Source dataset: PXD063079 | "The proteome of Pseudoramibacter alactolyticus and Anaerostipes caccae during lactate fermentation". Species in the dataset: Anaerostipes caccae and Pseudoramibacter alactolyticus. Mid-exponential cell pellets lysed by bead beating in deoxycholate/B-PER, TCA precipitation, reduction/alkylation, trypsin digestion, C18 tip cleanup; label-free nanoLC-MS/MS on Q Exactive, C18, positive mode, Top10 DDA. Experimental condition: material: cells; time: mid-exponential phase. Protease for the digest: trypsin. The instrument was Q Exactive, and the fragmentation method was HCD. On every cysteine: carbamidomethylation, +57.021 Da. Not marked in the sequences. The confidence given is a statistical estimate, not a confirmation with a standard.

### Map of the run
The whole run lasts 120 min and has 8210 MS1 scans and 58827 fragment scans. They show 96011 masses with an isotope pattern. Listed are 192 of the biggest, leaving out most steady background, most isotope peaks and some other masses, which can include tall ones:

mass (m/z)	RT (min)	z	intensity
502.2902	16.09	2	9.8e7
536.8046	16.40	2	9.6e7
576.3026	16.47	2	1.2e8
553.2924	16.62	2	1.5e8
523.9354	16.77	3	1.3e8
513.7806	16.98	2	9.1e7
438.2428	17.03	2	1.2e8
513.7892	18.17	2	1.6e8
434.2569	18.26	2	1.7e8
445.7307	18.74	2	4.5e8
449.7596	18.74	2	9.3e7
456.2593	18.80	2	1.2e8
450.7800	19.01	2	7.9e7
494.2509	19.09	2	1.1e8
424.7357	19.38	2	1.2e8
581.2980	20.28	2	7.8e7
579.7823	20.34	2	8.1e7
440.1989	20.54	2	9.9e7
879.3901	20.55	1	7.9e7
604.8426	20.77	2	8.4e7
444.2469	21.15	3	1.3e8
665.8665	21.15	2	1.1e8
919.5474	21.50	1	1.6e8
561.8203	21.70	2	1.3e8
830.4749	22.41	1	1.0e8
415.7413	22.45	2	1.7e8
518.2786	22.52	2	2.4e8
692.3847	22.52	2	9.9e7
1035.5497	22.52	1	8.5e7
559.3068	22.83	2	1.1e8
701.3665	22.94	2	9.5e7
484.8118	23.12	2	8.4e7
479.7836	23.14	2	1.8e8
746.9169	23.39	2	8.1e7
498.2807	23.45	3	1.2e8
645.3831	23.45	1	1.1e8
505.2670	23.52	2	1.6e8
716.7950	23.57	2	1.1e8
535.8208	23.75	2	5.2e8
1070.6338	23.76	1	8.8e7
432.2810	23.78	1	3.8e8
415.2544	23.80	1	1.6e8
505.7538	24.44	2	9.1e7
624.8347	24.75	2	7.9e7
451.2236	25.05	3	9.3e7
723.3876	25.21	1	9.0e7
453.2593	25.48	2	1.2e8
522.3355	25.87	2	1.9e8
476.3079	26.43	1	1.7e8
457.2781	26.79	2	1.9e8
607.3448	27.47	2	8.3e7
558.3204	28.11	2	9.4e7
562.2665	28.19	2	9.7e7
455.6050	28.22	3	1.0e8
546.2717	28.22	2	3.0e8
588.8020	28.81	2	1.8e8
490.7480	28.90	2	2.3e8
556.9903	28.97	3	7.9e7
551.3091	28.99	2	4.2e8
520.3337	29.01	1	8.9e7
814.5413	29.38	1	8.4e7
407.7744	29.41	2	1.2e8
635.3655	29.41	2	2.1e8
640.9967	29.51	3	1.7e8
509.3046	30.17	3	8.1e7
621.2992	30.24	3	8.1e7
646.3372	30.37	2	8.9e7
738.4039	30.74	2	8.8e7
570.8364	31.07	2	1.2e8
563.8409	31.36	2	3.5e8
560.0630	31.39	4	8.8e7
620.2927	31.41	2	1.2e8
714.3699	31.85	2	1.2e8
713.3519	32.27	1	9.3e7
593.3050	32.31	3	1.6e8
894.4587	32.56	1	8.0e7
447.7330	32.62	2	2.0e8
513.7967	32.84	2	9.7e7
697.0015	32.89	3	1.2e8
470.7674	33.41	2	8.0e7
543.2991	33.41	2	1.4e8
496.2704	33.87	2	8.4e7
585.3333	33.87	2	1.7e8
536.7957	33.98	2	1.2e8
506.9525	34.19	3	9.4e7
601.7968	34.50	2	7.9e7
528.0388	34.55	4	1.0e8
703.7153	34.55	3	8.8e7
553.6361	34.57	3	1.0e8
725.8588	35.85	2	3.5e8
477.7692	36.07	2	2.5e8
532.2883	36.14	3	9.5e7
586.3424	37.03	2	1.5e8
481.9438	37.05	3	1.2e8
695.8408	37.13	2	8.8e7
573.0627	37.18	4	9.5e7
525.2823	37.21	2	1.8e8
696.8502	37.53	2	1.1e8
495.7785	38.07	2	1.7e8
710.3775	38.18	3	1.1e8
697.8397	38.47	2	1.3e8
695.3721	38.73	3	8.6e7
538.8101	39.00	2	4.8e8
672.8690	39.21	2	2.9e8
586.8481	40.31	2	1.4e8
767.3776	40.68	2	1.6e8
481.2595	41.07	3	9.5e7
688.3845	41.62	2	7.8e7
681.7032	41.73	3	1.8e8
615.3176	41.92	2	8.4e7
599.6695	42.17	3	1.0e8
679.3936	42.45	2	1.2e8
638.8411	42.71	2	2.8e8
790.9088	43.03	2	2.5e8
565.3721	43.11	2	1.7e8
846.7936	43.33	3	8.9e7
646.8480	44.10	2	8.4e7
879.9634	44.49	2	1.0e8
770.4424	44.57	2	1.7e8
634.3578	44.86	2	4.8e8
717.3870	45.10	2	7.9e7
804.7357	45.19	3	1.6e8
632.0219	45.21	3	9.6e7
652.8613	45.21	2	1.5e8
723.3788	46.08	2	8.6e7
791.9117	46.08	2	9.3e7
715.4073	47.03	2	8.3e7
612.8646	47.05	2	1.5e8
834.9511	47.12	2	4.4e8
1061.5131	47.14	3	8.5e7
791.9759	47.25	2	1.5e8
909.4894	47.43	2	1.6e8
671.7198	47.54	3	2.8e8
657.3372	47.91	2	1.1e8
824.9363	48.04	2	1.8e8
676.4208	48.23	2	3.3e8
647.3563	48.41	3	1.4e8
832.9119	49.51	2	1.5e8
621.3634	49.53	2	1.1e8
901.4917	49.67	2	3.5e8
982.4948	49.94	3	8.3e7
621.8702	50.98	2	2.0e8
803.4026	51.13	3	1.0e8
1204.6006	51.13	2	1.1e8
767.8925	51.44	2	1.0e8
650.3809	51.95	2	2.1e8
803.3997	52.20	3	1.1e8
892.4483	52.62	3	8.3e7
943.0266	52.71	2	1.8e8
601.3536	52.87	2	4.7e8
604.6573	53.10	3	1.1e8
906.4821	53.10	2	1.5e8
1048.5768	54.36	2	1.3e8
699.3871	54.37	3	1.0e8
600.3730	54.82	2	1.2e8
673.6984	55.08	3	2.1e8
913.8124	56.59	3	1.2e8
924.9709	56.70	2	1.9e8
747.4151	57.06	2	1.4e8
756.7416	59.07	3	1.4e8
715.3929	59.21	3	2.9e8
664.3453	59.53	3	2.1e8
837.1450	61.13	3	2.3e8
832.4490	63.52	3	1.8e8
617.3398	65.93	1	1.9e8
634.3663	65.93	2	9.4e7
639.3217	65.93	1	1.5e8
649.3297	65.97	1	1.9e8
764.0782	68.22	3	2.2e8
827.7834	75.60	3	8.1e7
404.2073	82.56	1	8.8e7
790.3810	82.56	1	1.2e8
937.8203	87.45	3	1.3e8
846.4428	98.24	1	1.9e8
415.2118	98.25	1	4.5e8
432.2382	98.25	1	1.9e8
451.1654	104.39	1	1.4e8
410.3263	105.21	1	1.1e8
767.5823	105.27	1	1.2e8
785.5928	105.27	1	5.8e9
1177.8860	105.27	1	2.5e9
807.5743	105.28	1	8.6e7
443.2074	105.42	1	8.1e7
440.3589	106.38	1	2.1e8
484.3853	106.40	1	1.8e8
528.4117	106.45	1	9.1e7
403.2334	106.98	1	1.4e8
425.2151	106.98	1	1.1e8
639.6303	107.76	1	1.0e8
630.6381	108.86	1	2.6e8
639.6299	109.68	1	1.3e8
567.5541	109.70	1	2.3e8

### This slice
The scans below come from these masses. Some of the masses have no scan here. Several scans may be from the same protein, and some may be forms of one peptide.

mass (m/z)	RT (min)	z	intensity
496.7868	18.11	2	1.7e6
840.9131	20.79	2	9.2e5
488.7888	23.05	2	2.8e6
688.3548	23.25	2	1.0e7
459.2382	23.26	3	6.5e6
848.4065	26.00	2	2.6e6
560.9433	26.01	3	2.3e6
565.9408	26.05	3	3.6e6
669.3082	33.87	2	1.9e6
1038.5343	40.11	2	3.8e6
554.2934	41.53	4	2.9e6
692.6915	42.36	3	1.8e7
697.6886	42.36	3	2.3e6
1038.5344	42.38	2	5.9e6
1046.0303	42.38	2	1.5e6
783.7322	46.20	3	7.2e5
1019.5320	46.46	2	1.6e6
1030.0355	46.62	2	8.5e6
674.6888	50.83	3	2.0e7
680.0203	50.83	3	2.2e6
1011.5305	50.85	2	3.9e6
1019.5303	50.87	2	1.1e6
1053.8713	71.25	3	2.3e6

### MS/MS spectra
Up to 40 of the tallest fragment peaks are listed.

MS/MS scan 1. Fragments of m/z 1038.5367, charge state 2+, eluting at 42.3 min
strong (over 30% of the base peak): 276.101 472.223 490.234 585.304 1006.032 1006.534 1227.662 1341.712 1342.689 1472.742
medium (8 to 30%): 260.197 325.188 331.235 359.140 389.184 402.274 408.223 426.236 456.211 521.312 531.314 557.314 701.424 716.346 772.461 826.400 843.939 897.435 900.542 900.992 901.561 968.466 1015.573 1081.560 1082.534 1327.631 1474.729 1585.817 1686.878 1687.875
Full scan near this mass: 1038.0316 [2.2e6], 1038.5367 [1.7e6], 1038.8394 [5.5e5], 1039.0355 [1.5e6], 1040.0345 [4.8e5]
Fragment ions: 260.197: y2 +LK | 331.235: y3 +A | 402.274: y4 +A | 531.314: y5 +E | 701.424: y7 +GL | 772.461: y8 +A | 900.542: y9 +K | 1015.573: y10 +D | 1227.662: y12 +PD | 1341.712: y13 +N | 1472.742: y14 +M | 1585.817: y15 +I | 1686.878: y16 +T | 843.939: y16 2+ | 276.101: b3 +GAM(+15.99) | 389.184: b4 +L | 490.234: b5 +T | 716.346: b14 2+ | 325.188: b4-CH4SO | 426.236: b5-CH4SO | 472.223: b5-H2O | 585.304: b6-H2O | 1006.032: parent-CH4SO 2+ | 456.211: int. PDDK | 1006.534: parent-CH4SO 2+ M+1 | 1687.875: y16 M+1
Peptide candidates: {"GAM(+15.99)LTIMNPDDKAGLEAALK as its M+1 isotope": "high"}

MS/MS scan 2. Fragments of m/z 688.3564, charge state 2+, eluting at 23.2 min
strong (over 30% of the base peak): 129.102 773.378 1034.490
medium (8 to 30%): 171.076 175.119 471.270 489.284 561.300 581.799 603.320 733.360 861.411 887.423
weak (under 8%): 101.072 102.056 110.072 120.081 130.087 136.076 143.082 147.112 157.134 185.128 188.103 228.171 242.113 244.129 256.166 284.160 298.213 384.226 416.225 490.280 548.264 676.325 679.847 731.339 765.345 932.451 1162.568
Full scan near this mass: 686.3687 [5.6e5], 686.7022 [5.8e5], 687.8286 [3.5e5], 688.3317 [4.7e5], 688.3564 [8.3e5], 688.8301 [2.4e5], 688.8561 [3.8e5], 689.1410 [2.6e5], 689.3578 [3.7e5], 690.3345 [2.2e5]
Fragment ions: 175.119: y1 +R | 561.300: y5 | 676.325: y6 +D | 773.378: y7 +P | 887.423: y8 +N | 1034.490: y9 +F | 581.799: y10 2+ +K | 489.284: b5 | 603.320: b6 +N | 471.270: b5-H2O | 679.847: parent-NH3 2+ | 228.171: int. VK | 120.081: imm. F
Peptide candidates: {"GGVKFNPDGTLDR": "high"}

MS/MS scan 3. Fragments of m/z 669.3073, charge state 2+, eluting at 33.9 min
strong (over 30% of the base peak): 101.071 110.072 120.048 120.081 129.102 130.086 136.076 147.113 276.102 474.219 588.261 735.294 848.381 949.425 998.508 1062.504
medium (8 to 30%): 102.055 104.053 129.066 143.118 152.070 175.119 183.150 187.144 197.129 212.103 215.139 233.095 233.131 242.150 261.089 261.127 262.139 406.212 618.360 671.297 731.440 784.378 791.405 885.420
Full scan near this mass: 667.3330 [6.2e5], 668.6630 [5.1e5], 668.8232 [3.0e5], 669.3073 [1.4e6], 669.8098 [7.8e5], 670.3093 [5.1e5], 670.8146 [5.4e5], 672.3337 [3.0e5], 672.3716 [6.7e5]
Fragment ions: 147.113: y1 +K | 262.139: y2 +D | 474.219: y4 +PD | 588.261: y5 +N | 735.294: y6 +M(+15.99) | 848.381: y7 +I | 949.425: y8 +T | 1062.504: y9 +L | 129.066: b2 +GA | 276.102: b3 +M(+15.99) | 129.102: y1-H2O | 130.086: y1-NH3 | 671.297: y6-CH4SO | 784.378: y7-CH4SO | 998.508: y9-CH4SO | 212.103: b3-CH4SO | 101.071: a2 | 187.144: int. LT-CO | 197.129: int. LT-H2O | 215.139: int. LT | 233.131: int. M(+15.99)L-CO | 261.127: int. M(+15.99)L | 104.053: imm. M
Peptide candidates: {"GAM(+15.99)LTIM(+15.99)NPDDK": "high"}

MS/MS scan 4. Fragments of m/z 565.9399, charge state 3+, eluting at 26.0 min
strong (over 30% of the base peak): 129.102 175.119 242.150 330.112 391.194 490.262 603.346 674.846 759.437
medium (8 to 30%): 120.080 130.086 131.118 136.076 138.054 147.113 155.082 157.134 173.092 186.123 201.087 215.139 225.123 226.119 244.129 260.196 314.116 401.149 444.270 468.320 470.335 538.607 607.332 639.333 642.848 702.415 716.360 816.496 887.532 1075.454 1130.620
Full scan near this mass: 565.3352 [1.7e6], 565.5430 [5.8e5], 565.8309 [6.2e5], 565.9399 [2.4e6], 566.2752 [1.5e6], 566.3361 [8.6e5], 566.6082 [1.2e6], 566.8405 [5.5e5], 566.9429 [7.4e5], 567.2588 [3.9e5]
Fragment ions: 175.119: y1 +R | 391.194: y3 +TD | 490.262: y4 +V | 603.346: y5 +L | 702.415: y6 +V | 759.437: y7 +G | 887.532: y8 +K | 444.270: y8 2+ | 1130.620: y11 +GAD | 639.333: y12 2+ +M(+15.99) | 674.846: y13 2+ +A | 201.087: b2 +EA | 607.332: y12-CH4SO 2+ | 642.848: y13-CH4SO 2+ | 330.112: b3-H2O | 401.149: b4-H2O | 1075.454: b11-H2O | 173.092: a2 | 186.123: int. KG | 244.129: int. DK
Peptide candidates: {"EAM(+15.99)AM(+15.99)GADKGVLVTDR": "high"}

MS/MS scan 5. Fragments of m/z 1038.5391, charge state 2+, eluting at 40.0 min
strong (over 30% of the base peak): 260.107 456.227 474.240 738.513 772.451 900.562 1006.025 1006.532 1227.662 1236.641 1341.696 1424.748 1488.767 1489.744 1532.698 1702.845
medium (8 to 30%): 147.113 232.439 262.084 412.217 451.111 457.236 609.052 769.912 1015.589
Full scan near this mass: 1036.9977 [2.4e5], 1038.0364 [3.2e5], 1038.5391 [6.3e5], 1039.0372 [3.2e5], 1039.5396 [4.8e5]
Fragment ions: 147.113: y1 +K | 772.451: y8 | 900.562: y9 +K | 1015.589: y10 +D | 1227.662: y12 +PD | 1341.696: y13 +N | 1702.845: y16 +TIM(+15.99) | 260.107: b3 +GAM | 474.240: b5 +LT | 1424.748: y14-CH4SO | 456.227: b5-H2O | 1006.025: parent-CH4SO 2+ | 262.084: int. M(+15.99)N | 1006.532: parent-CH4SO 2+ M+1
Peptide candidates: {"GAMLTIM(+15.99)NPDDKAGLEAALK as its M+1 isotope": "fairly high"}

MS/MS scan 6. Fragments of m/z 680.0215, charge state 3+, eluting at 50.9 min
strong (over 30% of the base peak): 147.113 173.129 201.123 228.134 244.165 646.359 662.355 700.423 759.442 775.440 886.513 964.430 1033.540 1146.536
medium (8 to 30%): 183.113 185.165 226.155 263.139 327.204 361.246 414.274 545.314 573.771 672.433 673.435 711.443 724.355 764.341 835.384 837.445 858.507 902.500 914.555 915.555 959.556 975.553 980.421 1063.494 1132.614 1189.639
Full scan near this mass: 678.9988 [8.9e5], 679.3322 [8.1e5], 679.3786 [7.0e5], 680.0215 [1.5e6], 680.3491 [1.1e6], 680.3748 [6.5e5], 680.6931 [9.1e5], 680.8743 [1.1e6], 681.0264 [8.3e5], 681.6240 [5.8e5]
Fragment ions: 147.113: y1 +K | 244.165: y2 +P | 414.274: y4 +GL | 662.355: y6 +TM(+15.99) | 775.440: y7 +L | 975.553: y9 +TV | 764.341: b6 | 835.384: b7 +A | 964.430: b8 +E | 1063.494: b9 +V | 226.155: y2-H2O | 711.443: y7-CH4SO | 1146.536: b10-H2O | 573.771: b10-H2O 2+
Peptide candidates: {"LKDEYDAEVTVLTM(+15.99)GLPK": "high"}
Probably mixed in: GGIVM(+15.99)WPLEITK (2+, m/z 680.37): 228.134: b3 | 327.204: b4 | 361.246: y3 | 700.423: y6 | 1033.540: y8 | 1132.614: y9

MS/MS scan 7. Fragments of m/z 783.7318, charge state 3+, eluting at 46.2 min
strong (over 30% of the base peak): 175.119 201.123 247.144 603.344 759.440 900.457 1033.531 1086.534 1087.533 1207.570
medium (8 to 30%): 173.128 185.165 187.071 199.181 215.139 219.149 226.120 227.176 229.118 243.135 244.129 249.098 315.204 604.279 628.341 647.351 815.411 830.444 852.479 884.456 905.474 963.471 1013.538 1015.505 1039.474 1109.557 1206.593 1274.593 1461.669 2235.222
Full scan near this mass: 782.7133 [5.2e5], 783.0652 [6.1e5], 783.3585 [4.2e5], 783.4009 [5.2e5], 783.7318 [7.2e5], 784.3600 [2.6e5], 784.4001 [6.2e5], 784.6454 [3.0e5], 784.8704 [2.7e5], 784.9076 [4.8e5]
Fragment ions: 175.119: y1 +R | 603.344: y5 | 759.440: y7 +GV | 187.071: b2 +AD | 884.456: b8 | 1015.505: b9 +M | 1086.534: b10 +A | 1274.593: b12 +MG | 1087.533: b10 M+1
Peptide candidates: {"ADEVLREAMAMGADKGVLVTDR as its M+2 isotope": "fairly high"}

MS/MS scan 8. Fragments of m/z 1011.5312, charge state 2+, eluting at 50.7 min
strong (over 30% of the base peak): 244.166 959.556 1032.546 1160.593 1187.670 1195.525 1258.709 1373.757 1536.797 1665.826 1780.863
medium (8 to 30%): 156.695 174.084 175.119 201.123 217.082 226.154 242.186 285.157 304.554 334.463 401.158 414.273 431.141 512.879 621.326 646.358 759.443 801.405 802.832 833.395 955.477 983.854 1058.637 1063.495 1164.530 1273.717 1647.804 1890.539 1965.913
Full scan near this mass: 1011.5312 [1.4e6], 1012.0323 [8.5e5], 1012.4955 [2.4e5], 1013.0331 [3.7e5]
Against scan 6, the neutral mass is about 15.99 Da lighter. Recurring here: scan 6's b9, y2 and y4. Moved by the same mass: that scan's y6 to 646.358, y7 to 759.443, y9 to 959.556.
Fragment ions: 244.166: y2 +PK | 414.273: y4 +GL | 646.358: y6 +TM | 759.443: y7 +L | 959.556: y9 +TV | 1058.637: y10 +V | 1187.670: y11 +E | 1258.709: y12 +A | 1536.797: y14 +YD | 1780.863: y16 +DE | 242.186: b2 +LK | 1063.495: b9 | 1164.530: b10 +T | 1665.826: b15 | 833.395: b15 2+ | 226.154: y2-H2O | 1647.804: b15-H2O | 201.123: int. VT
Peptide candidates: {"LKDEYDAEVTVLTMGLPK": "high"}

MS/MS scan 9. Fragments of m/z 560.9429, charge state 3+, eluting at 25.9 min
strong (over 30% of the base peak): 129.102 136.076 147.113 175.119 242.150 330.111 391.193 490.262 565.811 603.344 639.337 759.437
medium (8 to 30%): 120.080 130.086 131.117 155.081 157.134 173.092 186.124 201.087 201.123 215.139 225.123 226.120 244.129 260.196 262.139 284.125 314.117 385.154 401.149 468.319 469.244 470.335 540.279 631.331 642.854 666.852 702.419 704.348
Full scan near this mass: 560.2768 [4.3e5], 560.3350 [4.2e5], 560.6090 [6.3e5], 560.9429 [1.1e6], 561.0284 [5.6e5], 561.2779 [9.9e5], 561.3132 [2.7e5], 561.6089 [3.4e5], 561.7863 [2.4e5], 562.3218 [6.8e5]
Fragment ions: 175.119: y1 +R | 391.193: y3 +TD | 490.262: y4 +V | 603.344: y5 +L | 702.419: y6 +V | 759.437: y7 +G | 565.811: y11 2+ | 631.331: y12 2+ +M | 666.852: y13 2+ +A | 201.087: b2 +EA | 284.125: b3-CH4SO | 330.111: b3-H2O | 401.149: b4-H2O | 173.092: a2
Peptide candidates: {"EAM(+15.99)AMGADKGVLVTDR as its M+1 isotope": "high"}

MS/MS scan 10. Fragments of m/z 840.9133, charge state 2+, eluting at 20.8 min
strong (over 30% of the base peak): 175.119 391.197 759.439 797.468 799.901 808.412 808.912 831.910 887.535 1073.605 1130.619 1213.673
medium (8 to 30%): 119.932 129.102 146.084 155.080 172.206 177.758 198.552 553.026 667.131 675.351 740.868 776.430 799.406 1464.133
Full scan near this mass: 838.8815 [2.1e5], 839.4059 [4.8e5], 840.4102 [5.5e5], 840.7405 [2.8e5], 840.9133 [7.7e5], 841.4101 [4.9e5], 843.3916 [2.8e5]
Fragment ions: 175.119: y1 +R | 391.197: y3 +TD | 759.439: y7 | 887.535: y8 +K | 1073.605: y10 +AD | 1130.619: y11 +G | 808.412: parent-CH4SO 2+ | 831.910: parent-NH3 2+ | 808.912: parent-CH4SO 2+ M+1
Peptide candidates: {"EAMAM(+15.99)GADKGVLVTDR as its M+1 isotope": "medium", "EAM(+15.99)AMGADKGVLVTDR as its M+1 isotope": "very low"}
Positional isomers that this scan does not fully resolve.

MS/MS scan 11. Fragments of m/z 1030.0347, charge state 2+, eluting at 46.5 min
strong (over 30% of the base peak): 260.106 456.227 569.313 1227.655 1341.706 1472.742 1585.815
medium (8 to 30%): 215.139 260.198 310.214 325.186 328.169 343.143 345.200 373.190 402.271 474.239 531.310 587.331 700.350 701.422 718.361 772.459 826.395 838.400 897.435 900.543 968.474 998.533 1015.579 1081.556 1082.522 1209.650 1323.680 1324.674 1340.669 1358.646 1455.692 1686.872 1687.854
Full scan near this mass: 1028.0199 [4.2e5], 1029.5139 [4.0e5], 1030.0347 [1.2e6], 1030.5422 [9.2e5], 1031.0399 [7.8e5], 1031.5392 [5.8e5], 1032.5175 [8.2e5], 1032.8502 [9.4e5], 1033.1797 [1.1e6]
Fragment ions: 260.198: y2 +LK | 402.271: y4 +AA | 531.310: y5 +E | 701.422: y7 +GL | 772.459: y8 +A | 900.543: y9 +K | 1015.579: y10 +D | 1227.655: y12 +PD | 1341.706: y13 +N | 1472.742: y14 +M | 1585.815: y15 +I | 1686.872: y16 +T | 260.106: b3 +GAM | 373.190: b4 +L | 474.239: b5 +T | 587.331: b6 +I | 718.361: b7 +M | 1358.646: b13 | 1209.650: y12-H2O | 1323.680: y13-H2O | 1324.674: y13-NH3 | 1455.692: y14-NH3 | 456.227: b5-H2O | 569.313: b6-H2O | 700.350: b7-H2O | 215.139: int. LT | 343.143: int. MNP
Peptide candidates: {"GAMLTIMNPDDKAGLEAALK": "high"}

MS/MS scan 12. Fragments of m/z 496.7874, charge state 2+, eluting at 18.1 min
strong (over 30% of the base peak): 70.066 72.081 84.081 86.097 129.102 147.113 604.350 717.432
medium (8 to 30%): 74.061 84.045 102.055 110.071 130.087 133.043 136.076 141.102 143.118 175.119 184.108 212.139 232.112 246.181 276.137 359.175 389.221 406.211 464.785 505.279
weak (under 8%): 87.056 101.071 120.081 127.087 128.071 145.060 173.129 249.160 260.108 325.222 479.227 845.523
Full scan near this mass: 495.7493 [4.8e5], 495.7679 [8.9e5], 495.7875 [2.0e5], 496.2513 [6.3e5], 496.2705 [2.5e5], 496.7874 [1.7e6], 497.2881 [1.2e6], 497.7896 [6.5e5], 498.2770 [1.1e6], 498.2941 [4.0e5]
Fragment ions: 147.113: y1 +K | 246.181: y2 +V | 406.211: y3 +C | 505.279: y4 +V | 604.350: y5 +V | 717.432: y6 +I | 845.523: y7 +K | 276.137: b2 +M(+15.99)K | 389.221: b3 +I | 129.102: y1-H2O | 130.087: y1-NH3 | 212.139: b2-CH4SO | 325.222: b3-CH4SO | 464.785: parent-CH4SO 2+ | 359.175: int. VVC | 72.081: imm. V | 84.081: imm. K-NH3 | 86.097: imm. L/I | 133.043: imm. C(cam)
Peptide candidates: {"M(+15.99)KIVVCVK": "high"}

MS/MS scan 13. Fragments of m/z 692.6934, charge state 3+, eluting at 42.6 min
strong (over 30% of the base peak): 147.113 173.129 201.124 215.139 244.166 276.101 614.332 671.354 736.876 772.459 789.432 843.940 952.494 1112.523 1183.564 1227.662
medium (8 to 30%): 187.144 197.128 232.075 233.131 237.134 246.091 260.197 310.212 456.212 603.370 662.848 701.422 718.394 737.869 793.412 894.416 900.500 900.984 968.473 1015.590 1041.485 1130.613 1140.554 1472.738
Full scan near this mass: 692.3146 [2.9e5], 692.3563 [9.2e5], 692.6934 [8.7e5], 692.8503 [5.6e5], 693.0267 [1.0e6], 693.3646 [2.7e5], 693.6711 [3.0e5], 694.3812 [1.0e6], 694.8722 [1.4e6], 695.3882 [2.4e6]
Fragment ions: 147.113: y1 +K | 260.197: y2 +L | 701.422: y7 | 772.459: y8 +A | 1015.590: y10 +DK | 1130.613: y11 +D | 1227.662: y12 +P | 614.332: y12 2+ | 671.354: y13 2+ +N | 1472.738: y14 +M | 736.876: y14 2+ | 793.412: y15 2+ +I | 843.940: y16 2+ +T | 276.101: b3 +GAM(+15.99) | 662.848: y13-NH3 2+ | 187.144: int. LT-CO | 197.128: int. LT-H2O | 215.139: int. LT | 246.091: int. MN | 456.212: int. PDDK
Peptide candidates: {"GAM(+15.99)LTIMNPDDKAGLEAALK as its M+1 isotope": "high"}

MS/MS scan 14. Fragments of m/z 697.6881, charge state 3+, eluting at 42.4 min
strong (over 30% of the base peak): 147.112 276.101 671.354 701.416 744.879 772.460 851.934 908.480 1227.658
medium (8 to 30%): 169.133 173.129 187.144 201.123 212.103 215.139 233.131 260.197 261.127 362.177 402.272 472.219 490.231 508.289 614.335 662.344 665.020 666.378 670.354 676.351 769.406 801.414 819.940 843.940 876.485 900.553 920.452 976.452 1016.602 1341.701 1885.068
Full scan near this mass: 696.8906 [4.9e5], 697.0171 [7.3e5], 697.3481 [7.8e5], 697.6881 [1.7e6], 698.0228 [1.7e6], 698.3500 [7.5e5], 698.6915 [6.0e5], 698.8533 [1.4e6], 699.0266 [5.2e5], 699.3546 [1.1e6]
Compared with scan 11, this peptide measures about 31.99 Da heavier. Shared peaks include that scan's y2, y4, y7, y8, y9, y12 and y13.
Fragment ions: 147.112: y1 +K | 260.197: y2 +L | 402.272: y4 +AA | 701.416: y7 +GLE | 772.460: y8 +A | 900.553: y9 +K | 508.289: y10 2+ +D | 1227.658: y12 +PD | 614.335: y12 2+ | 1341.701: y13 +N | 671.354: y13 2+ | 744.879: y14 2+ +M(+15.99) | 801.414: y15 2+ +I | 851.934: y16 2+ +T | 908.480: y17 2+ +L | 276.101: b3 +GAM(+15.99) | 490.231: b5 +LT | 662.344: y13-H2O 2+ | 819.940: y16-CH4SO 2+ | 876.485: y17-CH4SO 2+ | 212.103: b3-CH4SO | 472.219: b5-H2O | 676.351: parent-CH4SO 3+ | 187.144: int. LT-CO | 215.139: int. LT | 233.131: int. M(+15.99)L-CO | 261.127: int. M(+15.99)L | 362.177: int. M(+15.99)LT
Peptide candidates: {"GAM(+15.99)LTIM(+15.99)NPDDKAGLEAALK": "high"}

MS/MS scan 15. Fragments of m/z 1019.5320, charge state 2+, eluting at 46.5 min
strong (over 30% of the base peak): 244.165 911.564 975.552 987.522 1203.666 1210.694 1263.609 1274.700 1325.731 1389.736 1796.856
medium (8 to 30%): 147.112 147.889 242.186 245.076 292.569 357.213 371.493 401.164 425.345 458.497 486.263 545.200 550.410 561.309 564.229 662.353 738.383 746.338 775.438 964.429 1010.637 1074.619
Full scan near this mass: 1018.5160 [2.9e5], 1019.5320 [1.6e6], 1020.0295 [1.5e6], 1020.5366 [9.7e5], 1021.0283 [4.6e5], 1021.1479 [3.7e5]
Same neutral mass as scan 6, in a different charge state, but 4 min earlier. Shared peaks include that scan's b8, y1, y2, y6, y7 and y9.
Fragment ions: 147.112: y1 +K | 244.165: y2 +P | 561.309: y5 +M(+15.99)GL | 662.353: y6 +T | 775.438: y7 +L | 975.552: y9 +TV | 1074.619: y10 +V | 1203.666: y11 +E | 1274.700: y12 +A | 1389.736: y13 +D | 1796.856: y16 +DEY | 242.186: b2 +LK | 357.213: b3 +D | 964.429: b8 | 1263.609: b11 +VTV | 1325.731: y13-CH4SO | 746.338: b6-H2O | 987.522: parent-CH4SO 2+ | 245.076: int. DE
Peptide candidates: {"LKDEYDAEVTVLTM(+15.99)GLPK": "high"}

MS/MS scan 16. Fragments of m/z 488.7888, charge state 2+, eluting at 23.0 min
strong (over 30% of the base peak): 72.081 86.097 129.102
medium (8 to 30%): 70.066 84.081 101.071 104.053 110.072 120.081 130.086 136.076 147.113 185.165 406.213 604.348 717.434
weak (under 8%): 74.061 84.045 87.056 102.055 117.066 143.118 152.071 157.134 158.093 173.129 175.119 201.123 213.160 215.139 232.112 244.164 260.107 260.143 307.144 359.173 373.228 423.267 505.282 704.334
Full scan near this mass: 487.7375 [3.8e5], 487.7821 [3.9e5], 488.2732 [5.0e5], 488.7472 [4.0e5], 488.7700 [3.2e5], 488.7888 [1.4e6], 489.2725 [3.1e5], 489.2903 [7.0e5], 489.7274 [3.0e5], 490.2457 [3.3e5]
Compared with scan 12, this peptide measures about 16.00 Da lighter. Recurring here: that scan's y1, y3, y4, y5 and y6. Shifted by that mass: scan 12's b2 to 260.143, b3 to 373.228.
Fragment ions: 147.113: y1 +K | 406.213: y3 +CV | 505.282: y4 +V | 604.348: y5 +V | 717.434: y6 +I | 423.267: y7 2+ +K | 260.143: b2 +MK | 373.228: b3 +I | 129.102: y1-H2O | 130.086: y1-NH3 | 185.165: int. IV-CO | 213.160: int. IV | 232.112: int. VC-CO | 260.107: int. VC | 359.173: int. VVC | 72.081: imm. V | 84.081: imm. K-NH3 | 86.097: imm. L/I | 104.053: imm. M
Peptide candidates: {"MKIVVCVK": "high"}

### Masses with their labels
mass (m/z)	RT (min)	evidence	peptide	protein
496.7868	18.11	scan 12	M(+15.99)KIVVCVK	Electron transfer flavoprotein small subunit (B0M9N0)
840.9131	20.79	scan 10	EAMAM(+15.99)GADKGVLVTDR as its M+1 isotope (site uncertain)	Electron transfer flavoprotein small subunit (B0M9N0)
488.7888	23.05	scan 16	MKIVVCVK	Electron transfer flavoprotein small subunit (B0M9N0)
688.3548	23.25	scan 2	GGVKFNPDGTLDR	Electron transfer flavoprotein small subunit (B0M9N0)
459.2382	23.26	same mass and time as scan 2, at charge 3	GGVKFNPDGTLDR	Electron transfer flavoprotein small subunit (B0M9N0)
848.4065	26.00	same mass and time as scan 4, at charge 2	EAM(+15.99)AM(+15.99)GADKGVLVTDR	Electron transfer flavoprotein small subunit (B0M9N0)
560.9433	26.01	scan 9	EAM(+15.99)AMGADKGVLVTDR as its M+1 isotope	Electron transfer flavoprotein small subunit (B0M9N0)
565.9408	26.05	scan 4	EAM(+15.99)AM(+15.99)GADKGVLVTDR	Electron transfer flavoprotein small subunit (B0M9N0)
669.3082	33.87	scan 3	GAM(+15.99)LTIM(+15.99)NPDDK	Electron transfer flavoprotein small subunit (B0M9N0)
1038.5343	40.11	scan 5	GAMLTIM(+15.99)NPDDKAGLEAALK as its M+1 isotope	Electron transfer flavoprotein small subunit (B0M9N0)
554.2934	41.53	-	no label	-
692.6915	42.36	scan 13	GAM(+15.99)LTIMNPDDKAGLEAALK as its M+1 isotope	Electron transfer flavoprotein small subunit (B0M9N0)
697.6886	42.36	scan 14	GAM(+15.99)LTIM(+15.99)NPDDKAGLEAALK	Electron transfer flavoprotein small subunit (B0M9N0)
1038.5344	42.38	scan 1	GAM(+15.99)LTIMNPDDKAGLEAALK as its M+1 isotope	Electron transfer flavoprotein small subunit (B0M9N0)
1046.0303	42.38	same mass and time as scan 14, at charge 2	GAM(+15.99)LTIM(+15.99)NPDDKAGLEAALK	Electron transfer flavoprotein small subunit (B0M9N0)
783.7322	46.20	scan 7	ADEVLREAMAMGADKGVLVTDR as its M+2 isotope	Electron transfer flavoprotein small subunit (B0M9N0)
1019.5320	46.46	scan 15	LKDEYDAEVTVLTM(+15.99)GLPK	Electron transfer flavoprotein small subunit (B0M9N0)
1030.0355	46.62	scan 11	GAMLTIMNPDDKAGLEAALK	Electron transfer flavoprotein small subunit (B0M9N0)
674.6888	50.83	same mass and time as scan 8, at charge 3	LKDEYDAEVTVLTMGLPK	Electron transfer flavoprotein small subunit (B0M9N0)
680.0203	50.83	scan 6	LKDEYDAEVTVLTM(+15.99)GLPK	Electron transfer flavoprotein small subunit (B0M9N0)
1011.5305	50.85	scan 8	LKDEYDAEVTVLTMGLPK	Electron transfer flavoprotein small subunit (B0M9N0)
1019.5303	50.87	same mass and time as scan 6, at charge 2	LKDEYDAEVTVLTM(+15.99)GLPK	Electron transfer flavoprotein small subunit (B0M9N0)
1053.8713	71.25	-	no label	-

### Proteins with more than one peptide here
- Scans 1, 2, 3, 4, 5, 6, 7, 8, 9, 10, 11, 12, 13, 14, 15 and 16: 7 peptides of Electron transfer flavoprotein small subunit (ANACAC_00252, B0M9N0, Anaerostipes caccae). These scans cover residues 1-8 and 15-87 of its 260 residues.